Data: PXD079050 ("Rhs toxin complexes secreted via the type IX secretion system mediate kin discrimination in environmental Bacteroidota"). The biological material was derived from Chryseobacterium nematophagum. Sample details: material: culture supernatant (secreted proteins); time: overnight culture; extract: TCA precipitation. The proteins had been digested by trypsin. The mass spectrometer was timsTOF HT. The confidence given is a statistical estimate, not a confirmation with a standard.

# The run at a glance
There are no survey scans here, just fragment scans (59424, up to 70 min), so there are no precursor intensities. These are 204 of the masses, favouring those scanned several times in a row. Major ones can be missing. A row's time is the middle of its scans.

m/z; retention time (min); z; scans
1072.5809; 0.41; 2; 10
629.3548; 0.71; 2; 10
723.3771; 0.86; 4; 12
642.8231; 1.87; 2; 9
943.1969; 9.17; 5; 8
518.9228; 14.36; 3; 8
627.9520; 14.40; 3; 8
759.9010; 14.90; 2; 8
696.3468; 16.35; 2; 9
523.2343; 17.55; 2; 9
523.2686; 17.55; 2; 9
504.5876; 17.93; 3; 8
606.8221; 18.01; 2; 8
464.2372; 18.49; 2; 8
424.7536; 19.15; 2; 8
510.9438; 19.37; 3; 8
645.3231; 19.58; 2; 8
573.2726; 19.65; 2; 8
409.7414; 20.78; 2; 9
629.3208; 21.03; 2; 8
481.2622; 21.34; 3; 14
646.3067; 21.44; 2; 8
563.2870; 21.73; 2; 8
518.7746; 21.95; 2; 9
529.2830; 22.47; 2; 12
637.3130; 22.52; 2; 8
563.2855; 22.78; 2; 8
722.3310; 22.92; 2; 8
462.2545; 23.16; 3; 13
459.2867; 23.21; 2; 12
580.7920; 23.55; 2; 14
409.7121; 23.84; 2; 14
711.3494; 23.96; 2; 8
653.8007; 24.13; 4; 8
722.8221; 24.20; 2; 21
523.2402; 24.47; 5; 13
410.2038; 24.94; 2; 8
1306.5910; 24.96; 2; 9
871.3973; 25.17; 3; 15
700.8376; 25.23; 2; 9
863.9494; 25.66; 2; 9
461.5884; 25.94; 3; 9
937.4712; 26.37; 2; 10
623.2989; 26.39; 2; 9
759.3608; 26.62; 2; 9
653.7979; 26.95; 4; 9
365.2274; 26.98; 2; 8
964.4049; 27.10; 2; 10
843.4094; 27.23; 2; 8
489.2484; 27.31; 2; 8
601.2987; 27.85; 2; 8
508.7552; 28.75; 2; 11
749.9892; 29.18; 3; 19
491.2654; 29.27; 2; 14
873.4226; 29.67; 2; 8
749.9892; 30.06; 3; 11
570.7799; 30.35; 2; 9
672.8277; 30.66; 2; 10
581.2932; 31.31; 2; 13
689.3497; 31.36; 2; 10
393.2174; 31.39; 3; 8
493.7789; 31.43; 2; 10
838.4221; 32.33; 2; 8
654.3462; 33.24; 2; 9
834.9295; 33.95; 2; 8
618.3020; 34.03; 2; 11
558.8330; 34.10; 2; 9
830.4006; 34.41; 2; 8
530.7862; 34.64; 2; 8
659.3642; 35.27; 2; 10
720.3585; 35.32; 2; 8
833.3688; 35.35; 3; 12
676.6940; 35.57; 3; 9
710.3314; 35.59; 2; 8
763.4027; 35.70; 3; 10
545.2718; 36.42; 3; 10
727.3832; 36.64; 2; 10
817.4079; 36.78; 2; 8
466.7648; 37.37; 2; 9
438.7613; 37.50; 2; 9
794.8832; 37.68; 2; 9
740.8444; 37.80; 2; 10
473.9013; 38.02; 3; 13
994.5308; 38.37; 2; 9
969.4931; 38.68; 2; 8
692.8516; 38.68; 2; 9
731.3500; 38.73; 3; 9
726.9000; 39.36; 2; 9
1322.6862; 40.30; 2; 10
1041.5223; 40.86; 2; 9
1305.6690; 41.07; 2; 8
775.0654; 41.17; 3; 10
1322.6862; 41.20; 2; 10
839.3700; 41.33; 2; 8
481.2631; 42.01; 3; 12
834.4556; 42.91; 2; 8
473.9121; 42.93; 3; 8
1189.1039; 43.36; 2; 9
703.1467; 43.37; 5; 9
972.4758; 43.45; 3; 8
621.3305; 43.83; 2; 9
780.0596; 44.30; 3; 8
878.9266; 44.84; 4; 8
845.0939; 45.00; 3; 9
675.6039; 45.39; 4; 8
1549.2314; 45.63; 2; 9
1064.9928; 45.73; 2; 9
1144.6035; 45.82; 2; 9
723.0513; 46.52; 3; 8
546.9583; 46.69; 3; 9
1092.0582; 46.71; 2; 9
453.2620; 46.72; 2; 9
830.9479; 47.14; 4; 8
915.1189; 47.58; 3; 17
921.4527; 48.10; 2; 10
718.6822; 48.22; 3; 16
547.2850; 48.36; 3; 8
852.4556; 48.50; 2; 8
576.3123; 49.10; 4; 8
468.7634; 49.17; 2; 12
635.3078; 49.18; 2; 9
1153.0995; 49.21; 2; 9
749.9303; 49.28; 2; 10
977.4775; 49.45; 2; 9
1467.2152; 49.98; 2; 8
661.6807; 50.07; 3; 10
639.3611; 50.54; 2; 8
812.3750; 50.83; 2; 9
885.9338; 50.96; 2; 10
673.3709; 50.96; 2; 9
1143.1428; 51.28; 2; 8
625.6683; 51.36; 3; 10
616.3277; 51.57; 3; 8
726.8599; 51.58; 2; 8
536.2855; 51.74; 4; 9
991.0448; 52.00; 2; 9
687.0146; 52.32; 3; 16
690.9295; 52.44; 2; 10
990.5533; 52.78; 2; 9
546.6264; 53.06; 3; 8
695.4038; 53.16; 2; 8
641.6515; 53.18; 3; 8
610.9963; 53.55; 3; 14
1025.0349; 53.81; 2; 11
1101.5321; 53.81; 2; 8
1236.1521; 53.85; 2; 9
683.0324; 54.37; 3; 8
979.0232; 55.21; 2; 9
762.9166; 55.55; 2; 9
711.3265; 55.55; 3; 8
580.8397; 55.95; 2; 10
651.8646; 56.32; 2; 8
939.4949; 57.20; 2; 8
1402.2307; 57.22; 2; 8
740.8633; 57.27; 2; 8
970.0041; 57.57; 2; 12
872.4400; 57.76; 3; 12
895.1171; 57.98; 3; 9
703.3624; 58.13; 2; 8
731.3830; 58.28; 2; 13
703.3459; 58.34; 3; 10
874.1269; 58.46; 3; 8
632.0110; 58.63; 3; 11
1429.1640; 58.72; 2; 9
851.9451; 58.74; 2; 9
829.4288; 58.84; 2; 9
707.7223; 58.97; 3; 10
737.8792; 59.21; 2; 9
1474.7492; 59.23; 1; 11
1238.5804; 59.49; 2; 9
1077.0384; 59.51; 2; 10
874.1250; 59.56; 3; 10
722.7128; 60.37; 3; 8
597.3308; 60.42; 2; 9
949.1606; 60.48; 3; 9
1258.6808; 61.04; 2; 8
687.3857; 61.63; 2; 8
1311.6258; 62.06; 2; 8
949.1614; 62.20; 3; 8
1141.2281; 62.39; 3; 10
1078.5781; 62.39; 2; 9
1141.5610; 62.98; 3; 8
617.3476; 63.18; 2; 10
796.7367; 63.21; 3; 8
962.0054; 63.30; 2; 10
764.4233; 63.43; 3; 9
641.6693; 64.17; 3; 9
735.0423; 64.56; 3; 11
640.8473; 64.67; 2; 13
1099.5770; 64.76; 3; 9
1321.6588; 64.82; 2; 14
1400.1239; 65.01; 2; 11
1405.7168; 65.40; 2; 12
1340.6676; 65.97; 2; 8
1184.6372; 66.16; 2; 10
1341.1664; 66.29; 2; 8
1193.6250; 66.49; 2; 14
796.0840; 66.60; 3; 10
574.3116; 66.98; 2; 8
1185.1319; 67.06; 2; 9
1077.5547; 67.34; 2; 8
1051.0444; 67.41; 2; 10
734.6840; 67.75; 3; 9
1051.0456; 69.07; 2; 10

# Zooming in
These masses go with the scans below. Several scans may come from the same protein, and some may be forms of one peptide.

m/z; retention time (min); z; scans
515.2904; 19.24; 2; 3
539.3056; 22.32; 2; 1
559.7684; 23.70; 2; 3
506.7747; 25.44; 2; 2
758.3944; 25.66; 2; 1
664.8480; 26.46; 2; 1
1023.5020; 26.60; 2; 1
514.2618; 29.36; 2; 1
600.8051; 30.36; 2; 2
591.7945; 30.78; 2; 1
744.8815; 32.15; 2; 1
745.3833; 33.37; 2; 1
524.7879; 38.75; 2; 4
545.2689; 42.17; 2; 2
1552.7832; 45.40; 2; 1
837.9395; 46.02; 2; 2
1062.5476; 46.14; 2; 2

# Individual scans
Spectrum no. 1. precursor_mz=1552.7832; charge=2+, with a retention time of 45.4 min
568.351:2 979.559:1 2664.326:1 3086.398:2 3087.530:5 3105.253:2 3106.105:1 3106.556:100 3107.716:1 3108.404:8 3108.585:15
Candidates, best first:
1. VINDYDKYSVLIEGNTDNAPLNSPNLPK picked at isotope +1 (confidence 0.20)
2. VIN(+0.98)DYDKYSVLIEGNTDNAPLNSPNLPK (confidence 0.15)
3. VINDYDKYSVLIEGNTDN(+0.98)APLNSPNLPK (confidence 0.10)
4. VINDYDKYSVLIEGN(+0.98)TDNAPLNSPNLPK (confidence 0.10)
Fragment annotation (best match): y5 = 568.351 | y9 = 979.559

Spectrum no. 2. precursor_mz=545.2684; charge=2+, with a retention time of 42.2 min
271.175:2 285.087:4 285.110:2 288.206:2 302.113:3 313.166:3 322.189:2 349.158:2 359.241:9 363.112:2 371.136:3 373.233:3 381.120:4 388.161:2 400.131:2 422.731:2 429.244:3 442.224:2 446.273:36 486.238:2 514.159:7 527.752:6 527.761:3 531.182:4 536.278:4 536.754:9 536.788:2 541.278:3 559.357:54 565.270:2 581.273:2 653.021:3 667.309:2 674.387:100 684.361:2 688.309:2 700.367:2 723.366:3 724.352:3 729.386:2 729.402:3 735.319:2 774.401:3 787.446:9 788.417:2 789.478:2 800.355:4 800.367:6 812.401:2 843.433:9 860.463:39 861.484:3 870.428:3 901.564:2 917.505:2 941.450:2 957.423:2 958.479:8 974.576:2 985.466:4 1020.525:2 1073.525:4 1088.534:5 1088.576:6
Candidates, best first:
1. DNWDLSALR (confidence 0.99)
Fragment annotation: y6 = 674.387 | y5 = 559.357 | y7 = 860.463 | y4 = 446.273 | y3 = 359.241 | y7-NH3 = 843.433 | prec-NH3++ = 536.754 | b4-NH3 = 514.159 | b4 = 531.182 | int WD = 302.113 | y4-NH3 = 429.244 | y2-NH3 = 271.175 | y2 = 288.206 | a3 = 388.161

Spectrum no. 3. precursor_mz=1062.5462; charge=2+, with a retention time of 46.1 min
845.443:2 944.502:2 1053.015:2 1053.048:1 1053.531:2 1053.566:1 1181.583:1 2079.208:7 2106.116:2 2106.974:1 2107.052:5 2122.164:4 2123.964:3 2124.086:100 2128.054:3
Candidates, best first:
1. SSSNIDKLVGEINASN(+0.98)AYIK (confidence 0.20)
2. SSSNIDKLVGEIN(+0.98)ASNAYIK (confidence 0.20)
The doubt is over which residue is modified.
Fragment annotation (best match): prec = 2124.086 | b9 = 944.502 | prec-H2O++ = 1053.531 | b8 = 845.443

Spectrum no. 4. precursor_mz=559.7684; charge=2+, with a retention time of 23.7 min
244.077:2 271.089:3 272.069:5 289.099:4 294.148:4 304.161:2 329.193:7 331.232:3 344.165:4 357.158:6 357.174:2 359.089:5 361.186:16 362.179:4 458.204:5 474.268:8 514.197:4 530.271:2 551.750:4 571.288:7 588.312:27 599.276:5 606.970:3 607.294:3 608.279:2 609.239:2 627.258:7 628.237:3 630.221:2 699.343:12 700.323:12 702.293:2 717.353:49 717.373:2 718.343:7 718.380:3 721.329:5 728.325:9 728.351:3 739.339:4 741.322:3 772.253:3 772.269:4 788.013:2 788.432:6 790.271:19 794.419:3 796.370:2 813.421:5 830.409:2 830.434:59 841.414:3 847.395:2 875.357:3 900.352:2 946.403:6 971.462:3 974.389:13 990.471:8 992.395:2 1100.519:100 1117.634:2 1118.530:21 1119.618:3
Candidates, best first:
1. QC(+57.02)IENIGER (confidence 0.99)
Fragment annotation: y7 = 830.434 | y6 = 717.353 | y5 = 588.312 | prec = 1118.530 | y3 = 361.186 | y6-NH3 = 700.323 | y6-H2O = 699.343 | y4 = 474.268 | y8 = 990.471 | b5-H2O = 627.258 | y5-NH3 = 571.288 | y7-NH3 = 813.421 | b2-NH3 = 272.069 | b2 = 289.099 | b4-NH3 = 514.197 | b5-NH3 = 628.237 | b2-H2O = 271.089 | b6-NH3 = 741.322 | y2 = 304.161

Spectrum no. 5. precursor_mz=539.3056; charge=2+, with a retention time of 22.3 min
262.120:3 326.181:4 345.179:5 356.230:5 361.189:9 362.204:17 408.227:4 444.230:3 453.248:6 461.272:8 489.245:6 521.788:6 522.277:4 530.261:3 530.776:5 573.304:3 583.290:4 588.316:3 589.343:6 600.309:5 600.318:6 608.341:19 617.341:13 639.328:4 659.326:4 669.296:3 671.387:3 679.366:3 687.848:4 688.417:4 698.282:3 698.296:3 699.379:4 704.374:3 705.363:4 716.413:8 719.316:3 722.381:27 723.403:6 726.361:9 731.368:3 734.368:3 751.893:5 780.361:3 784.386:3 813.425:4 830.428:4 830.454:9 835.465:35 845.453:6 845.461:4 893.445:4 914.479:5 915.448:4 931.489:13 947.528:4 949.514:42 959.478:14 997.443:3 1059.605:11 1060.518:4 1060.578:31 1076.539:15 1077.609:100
Candidates, best first:
1. KNINNYLAK (confidence 0.80)
Fragment annotation: prec = 1077.609 | y8 = 949.514 | y7 = 835.465 | y6 = 722.381 | y5 = 608.341 | b8 = 931.489 | b4-NH3 = 453.248 | b8-NH3 = 914.479 | b3 = 356.230 | y6-NH3 = 705.363

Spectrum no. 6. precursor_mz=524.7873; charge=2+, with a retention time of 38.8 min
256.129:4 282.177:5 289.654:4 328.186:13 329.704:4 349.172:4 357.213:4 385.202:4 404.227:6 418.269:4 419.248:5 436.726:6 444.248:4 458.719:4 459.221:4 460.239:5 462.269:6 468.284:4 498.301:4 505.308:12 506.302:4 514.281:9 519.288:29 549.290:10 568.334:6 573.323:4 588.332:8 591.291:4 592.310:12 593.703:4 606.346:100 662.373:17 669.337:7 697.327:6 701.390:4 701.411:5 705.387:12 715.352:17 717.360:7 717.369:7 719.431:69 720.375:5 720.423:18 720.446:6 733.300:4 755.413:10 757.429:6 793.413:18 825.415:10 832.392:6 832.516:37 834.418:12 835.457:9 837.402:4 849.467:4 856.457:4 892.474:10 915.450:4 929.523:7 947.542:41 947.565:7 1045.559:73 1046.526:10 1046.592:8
Candidates, best first:
1. GVVMISLSDK (confidence 0.75)
Fragment annotation: y7 = 793.413 | y6 = 662.373 | y8 = 892.474 | y5 = 549.290 | y4-H2O = 444.248 | y3 = 349.172
Likely interfering peptide: VDIITSTLGK (2+, m/z 523.81): b3 = 328.186 | y4 = 418.269 | y6 = 606.346 | y7 = 719.431 | y8 = 832.516 | y9 = 947.542

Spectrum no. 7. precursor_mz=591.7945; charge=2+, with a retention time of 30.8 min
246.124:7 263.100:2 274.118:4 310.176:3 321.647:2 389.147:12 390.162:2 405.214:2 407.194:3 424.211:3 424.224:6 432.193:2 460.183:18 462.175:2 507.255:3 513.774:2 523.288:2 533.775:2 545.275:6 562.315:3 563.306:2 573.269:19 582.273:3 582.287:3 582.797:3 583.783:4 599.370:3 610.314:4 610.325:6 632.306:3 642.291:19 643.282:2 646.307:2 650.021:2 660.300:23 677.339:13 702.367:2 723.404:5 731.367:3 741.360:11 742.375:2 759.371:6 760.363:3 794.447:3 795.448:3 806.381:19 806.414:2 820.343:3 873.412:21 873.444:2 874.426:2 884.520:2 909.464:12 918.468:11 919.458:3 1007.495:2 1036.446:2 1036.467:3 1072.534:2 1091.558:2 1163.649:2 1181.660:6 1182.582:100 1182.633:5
Candidates, best first: none found

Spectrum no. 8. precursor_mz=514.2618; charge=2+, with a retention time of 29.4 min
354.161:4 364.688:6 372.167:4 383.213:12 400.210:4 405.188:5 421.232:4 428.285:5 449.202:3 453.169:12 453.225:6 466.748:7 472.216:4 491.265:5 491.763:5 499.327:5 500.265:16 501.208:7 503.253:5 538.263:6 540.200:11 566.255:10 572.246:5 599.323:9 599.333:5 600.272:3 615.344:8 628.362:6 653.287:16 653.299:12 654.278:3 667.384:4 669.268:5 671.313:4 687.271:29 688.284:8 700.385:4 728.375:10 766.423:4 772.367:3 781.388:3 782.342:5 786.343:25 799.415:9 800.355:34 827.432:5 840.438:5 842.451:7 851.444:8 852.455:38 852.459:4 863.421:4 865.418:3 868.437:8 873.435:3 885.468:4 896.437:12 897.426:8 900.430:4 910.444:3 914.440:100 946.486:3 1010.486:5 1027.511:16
Candidates, best first: unassigned

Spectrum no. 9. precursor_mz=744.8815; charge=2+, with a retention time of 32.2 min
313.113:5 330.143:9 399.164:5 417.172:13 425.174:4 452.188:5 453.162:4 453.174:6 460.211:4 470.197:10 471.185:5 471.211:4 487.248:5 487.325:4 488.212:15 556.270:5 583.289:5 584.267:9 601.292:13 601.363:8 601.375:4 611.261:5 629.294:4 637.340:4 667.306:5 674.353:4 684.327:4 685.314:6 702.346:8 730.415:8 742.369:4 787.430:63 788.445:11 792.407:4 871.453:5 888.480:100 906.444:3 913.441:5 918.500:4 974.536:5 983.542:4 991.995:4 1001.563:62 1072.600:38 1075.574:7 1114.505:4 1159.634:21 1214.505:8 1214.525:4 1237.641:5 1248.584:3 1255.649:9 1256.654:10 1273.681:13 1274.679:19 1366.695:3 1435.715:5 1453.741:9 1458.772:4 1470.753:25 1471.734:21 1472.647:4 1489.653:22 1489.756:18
Candidates, best first:
1. SQNSALTGENNLLK (confidence 0.90)
Fragment annotation: y8 = 888.480 | y7 = 787.430 | y9 = 1001.563 | y10 = 1072.600 | y11 = 1159.634 | y12 iso1 = 1274.679 | b5 = 488.212 | b6 = 601.292 | y12 = 1273.681 | b4 = 417.172 | b5-H2O = 470.197 | y12-NH3 = 1256.654 | b6-NH3 = 584.267 | y12-H2O = 1255.649 | b3 = 330.143 | b7 = 702.346 | y5 = 601.363 | y6 = 730.415 | b7-NH3 = 685.314 | b4-H2O = 399.164 | b5-NH3 = 471.185 | b3-NH3 = 313.113 | y8-NH3 = 871.453 | b6-H2O = 583.289 | y12++ = 637.340 | b7-H2O = 684.327 | y9-H2O = 983.542 | y4 = 487.325

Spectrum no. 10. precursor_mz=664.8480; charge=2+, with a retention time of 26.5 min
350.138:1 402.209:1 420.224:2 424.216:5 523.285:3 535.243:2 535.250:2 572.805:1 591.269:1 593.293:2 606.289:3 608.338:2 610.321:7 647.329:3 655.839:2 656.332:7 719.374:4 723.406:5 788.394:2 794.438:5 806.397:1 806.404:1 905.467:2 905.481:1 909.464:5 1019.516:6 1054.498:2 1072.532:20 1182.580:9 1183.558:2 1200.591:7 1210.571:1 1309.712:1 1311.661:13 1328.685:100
Candidates, best first:
1. KQYDALSVNYK (confidence 0.99)
Fragment annotation: prec = 1328.685 | y9 = 1072.532 | b10 = 1182.580 | prec-NH3++ = 656.332 | y10 = 1200.591 | y5 = 610.321 | b9 = 1019.516 | y8 = 909.464 | y7 = 794.438 | y6 = 723.406 | y3 = 424.216 | b6 = 719.374 | b5 = 606.289 | y4 = 523.285 | b8 = 905.467 | y10-NH3 = 1183.558 | b7-H2O = 788.394 | b4 = 535.250 | y5-NH3 = 593.293 | b3 = 420.224 | prec-H2O++ = 655.839 | b7 = 806.404 | b3-H2O = 402.209 | int YDA = 350.138

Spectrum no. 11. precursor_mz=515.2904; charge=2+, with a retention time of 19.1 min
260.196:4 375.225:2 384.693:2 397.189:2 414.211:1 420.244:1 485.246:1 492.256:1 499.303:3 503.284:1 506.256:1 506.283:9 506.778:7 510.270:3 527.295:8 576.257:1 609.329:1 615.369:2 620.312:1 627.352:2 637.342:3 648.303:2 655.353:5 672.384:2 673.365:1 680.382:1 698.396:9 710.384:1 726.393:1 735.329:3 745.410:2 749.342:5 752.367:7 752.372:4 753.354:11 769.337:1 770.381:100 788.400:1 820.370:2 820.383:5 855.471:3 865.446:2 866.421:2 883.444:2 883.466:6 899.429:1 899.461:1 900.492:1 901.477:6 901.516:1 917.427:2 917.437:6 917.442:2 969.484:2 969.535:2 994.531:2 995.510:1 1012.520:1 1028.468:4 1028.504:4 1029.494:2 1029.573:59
Candidates, best first:
1. QREIQDLK (confidence 0.99)
Fragment annotation: b6 = 770.381 | prec = 1029.573 | b6-NH3 = 753.354 | prec-H2O++ = 506.283 | b4 = 527.295 | b6-H2O = 752.367 | prec-NH3++ = 506.778 | b7 = 883.466 | b5 = 655.353 | y2 = 260.196 | b4-NH3 = 510.270 | a4 = 499.303 | a7 = 855.471 | b5-H2O = 637.342 | y6 = 745.410 | b7-H2O = 865.446 | y3 = 375.225 | y4 = 503.284 | b3 = 414.211 | y7 = 901.516

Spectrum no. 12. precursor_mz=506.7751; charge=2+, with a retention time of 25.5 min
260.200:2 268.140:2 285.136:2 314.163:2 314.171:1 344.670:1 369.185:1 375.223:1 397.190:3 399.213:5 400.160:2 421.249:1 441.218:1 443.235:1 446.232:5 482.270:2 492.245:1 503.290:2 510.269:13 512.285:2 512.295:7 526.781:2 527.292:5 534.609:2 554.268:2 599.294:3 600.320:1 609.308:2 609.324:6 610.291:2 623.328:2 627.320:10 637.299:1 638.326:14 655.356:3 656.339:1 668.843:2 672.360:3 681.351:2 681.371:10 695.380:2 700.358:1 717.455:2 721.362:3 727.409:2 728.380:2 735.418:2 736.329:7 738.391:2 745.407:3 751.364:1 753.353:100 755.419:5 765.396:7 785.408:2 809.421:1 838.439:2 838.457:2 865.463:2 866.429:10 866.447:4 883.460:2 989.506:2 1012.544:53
Compared with scan 11, the neutral mass is about 17.03 Da lighter. Shared peaks include scan 11's y2, y3, y4 and y6. Shifted by that mass: that scan's b3 to 397.190, b4 to 510.269, b5 to 638.326, b6 to 753.353, b7 to 866.429.
Candidates, best first:
1. (-17.03)-QREIQDLK (confidence 0.99)
Fragment annotation: b6 = 753.353 | prec = 1012.544 | b5 = 638.326 | b4 = 510.269 | b7 = 866.429 | b6-NH3 = 736.329 | int REIQ = 527.292 | y6 = 745.407 | b3 = 397.190 | y2 = 260.200 | a7 = 838.439 | b2 = 268.140 | y6-NH3 = 728.380 | a4 = 482.270 | y6-H2O = 727.409 | y4 = 503.290 | a3 = 369.185 | y3 = 375.223

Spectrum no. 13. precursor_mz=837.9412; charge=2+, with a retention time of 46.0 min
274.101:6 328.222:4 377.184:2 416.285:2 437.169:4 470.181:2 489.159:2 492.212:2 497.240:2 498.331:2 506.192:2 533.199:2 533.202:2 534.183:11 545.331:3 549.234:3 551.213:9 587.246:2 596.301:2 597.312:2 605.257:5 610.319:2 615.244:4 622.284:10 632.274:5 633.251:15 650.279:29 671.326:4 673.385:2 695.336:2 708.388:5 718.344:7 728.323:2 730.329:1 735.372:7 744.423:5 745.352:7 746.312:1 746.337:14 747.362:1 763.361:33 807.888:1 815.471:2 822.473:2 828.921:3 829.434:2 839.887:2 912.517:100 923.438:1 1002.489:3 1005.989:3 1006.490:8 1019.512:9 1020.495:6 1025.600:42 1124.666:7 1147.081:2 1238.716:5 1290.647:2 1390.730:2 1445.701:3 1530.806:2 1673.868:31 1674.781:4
Candidates, best first:
1. TGDYNVLPAAQEVLGK (confidence 0.99)
Fragment annotation: y9 = 912.517 | y10 = 1025.600 | b7 = 763.361 | b6 = 650.279 | b6-NH3 = 633.251 | b7-NH3 = 746.337 | b5-NH3 = 534.183 | a6 = 622.284 | b5 = 551.213 | y11 = 1124.666 | b7-H2O = 745.352 | a7 = 735.372 | b3 = 274.101 | y12 = 1238.716 | y7 = 744.423 | b6-H2O = 632.274 | b4 = 437.169 | y5 = 545.331 | prec-H2O++ = 828.921 | b10 = 1002.489 | y4 = 416.285 | y8 = 815.471 | y6 = 673.385 | int PAAQEV = 596.301 | b5-H2O = 533.199 | prec-NH3++ = 829.434 | int DYNV = 492.212 | int PAAQE = 497.240 | int YNV = 377.184

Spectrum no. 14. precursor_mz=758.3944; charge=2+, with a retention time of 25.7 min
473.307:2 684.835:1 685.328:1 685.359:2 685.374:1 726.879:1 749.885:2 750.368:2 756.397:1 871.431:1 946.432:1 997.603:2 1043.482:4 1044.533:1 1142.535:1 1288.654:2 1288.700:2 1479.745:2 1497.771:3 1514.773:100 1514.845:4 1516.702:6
Candidates, best first:
1. RSLDNVADGDVQVK (confidence 0.90)
Fragment annotation: b10 = 1043.482 | prec-NH3++ = 749.885 | y4 = 473.307 | b6 = 685.359 | b8 = 871.431 | b7 = 756.397 | b13++ = 685.328 | b11 = 1142.535 | y10 = 1044.533

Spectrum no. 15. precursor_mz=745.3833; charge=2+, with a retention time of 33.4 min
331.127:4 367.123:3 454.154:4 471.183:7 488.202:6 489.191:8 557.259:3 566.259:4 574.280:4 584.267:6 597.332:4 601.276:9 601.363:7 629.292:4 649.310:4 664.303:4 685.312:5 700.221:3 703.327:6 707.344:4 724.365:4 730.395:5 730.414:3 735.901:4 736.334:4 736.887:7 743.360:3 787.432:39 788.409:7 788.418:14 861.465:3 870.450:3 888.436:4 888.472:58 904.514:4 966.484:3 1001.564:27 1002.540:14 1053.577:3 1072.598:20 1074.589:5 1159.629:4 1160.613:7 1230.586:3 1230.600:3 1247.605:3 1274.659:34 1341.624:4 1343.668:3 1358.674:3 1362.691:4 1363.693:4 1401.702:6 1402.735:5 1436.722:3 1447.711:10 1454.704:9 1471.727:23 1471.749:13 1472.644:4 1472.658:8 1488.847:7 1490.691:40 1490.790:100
Relative to scan 9, this peptide measures about 1.00 Da heavier. Recurring here: that scan's y5, y6, y7, y8, y9, y10 and y11. Moved by the same mass: scan 9's y12 to 1274.659.
Candidates, best first:
1. SQN(+0.98)SALTGENNLLK (confidence 0.95)
Fragment annotation: y8 = 888.472 | y7 = 787.432 | y12 = 1274.659 | y9 = 1001.564 | y10 = 1072.598 | b5 = 489.191 | y5 = 601.363 | b5-H2O = 471.183 | b6-H2O = 584.267 | b7 = 703.327 | y13 = 1402.735 | b7-H2O = 685.312 | y11 = 1159.629 | b3 = 331.127 | b13 = 1343.668 | y6 = 730.414

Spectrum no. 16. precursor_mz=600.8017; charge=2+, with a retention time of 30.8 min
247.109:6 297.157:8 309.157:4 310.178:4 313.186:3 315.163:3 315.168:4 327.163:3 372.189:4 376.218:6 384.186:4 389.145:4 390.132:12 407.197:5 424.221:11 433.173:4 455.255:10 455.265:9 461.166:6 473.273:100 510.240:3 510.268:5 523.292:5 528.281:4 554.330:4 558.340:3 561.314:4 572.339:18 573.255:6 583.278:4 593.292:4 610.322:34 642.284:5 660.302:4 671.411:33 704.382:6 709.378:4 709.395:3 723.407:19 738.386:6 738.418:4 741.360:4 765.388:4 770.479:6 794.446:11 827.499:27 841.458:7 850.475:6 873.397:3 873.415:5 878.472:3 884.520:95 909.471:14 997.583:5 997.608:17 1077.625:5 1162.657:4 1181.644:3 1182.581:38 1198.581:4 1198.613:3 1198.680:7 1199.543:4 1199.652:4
Against scan 10, the neutral mass is about 128.09 Da lighter. Shared peaks include scan 10's y3, y4, y5, y6, y7 and y8.
Candidates, best first:
1. QYDALSVNYK (confidence 0.99)
Fragment annotation: y5 = 610.322 | y6 = 723.407 | y8 = 909.471 | b3-NH3 = 390.132 | y7 = 794.446 | y3 = 424.221 | b4-NH3 = 461.166 | y3-NH3 = 407.197 | b8-H2O = 873.415 | y4 = 523.292 | b3-H2O = 389.145 | y2 = 310.178 | y5-NH3 = 593.292 | b6-H2O = 660.302
Likely interfering peptide: NSIGGVVVPTQK (2+, m/z 599.85): b3 = 315.168 | b4 = 372.189 | y3 = 376.218 | y4 = 473.273 | b6 = 528.281 | y5 = 572.339 | y6 = 671.411 | y7 = 770.479 | y8 = 827.499 | y9 = 884.520 | y10 = 997.608

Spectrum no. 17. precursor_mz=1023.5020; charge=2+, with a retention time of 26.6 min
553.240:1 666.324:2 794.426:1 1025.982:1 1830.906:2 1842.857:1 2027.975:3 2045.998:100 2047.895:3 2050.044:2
Candidates, best first:
1. SQHEALKSSLDAC(+57.02)LSNTGK (confidence 0.90)
Fragment annotation: prec = 2045.998 | y17 = 1830.906 | b6 = 666.324 | b5 = 553.240 | b17 = 1842.857 | b7 = 794.426

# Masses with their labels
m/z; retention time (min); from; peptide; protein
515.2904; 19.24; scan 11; QREIQDLK; OmpA-like domain-containing protein (A0A3M7L6L2)
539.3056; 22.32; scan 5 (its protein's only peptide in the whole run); KNINNYLAK (uncertain); Crp/Fnr family transcriptional regulator (A0A3M7TGL6), if the peptide is right (rests on one peptide)
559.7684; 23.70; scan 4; QC(+57.02)IENIGER; OmpA-like domain-containing protein (A0A3M7L6L2)
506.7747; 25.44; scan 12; (-17.03)-QREIQDLK; OmpA-like domain-containing protein (A0A3M7L6L2)
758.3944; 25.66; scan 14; RSLDNVADGDVQVK; OmpA-like domain-containing protein (A0A3M7L6L2)
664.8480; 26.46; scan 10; KQYDALSVNYK; OmpA-like domain-containing protein (A0A3M7L6L2)
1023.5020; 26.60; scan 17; SQHEALKSSLDAC(+57.02)LSNTGK; OmpA-like domain-containing protein (A0A3M7L6L2)
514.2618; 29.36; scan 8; unknown; -
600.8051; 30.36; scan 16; QYDALSVNYK; OmpA-like domain-containing protein (A0A3M7L6L2)
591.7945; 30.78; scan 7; unknown; -
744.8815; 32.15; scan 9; SQNSALTGENNLLK; OmpA-like domain-containing protein (A0A3M7L6L2)
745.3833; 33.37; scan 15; SQN(+0.98)SALTGENNLLK; OmpA-like domain-containing protein (A0A3M7L6L2)
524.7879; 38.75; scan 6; GVVMISLSDK (uncertain); OmpA-like domain-containing protein (A0A3M7L6L2), if the peptide is right
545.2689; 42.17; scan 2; DNWDLSALR; OmpA-like domain-containing protein (A0A3M7L6L2)
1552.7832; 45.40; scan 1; VINDYDKYSVLIEGNTDNAPLNSPNLPK picked at isotope +1 (only a guess); OmpA-like domain-containing protein (A0A3M7L6L2), if the peptide is right
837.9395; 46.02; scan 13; TGDYNVLPAAQEVLGK; OmpA-like domain-containing protein (A0A3M7L6L2)
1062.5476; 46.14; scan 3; SSSNIDKLVGEINASN(+0.98)AYIK (only a guess); OmpA-like domain-containing protein (A0A3M7L6L2), if the peptide is right

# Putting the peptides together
- Scans 2, 4, 9, 10, 11, 12, 13, 14, 15, 16 and 17: 9 peptides of OmpA-like domain-containing protein (D1632_17665, A0A3M7L6L2). These scans cover residues 23-83, 125-138, 156-171 and 203-211 of its 278 residues. Scans 1, 3 and 6 may belong here too.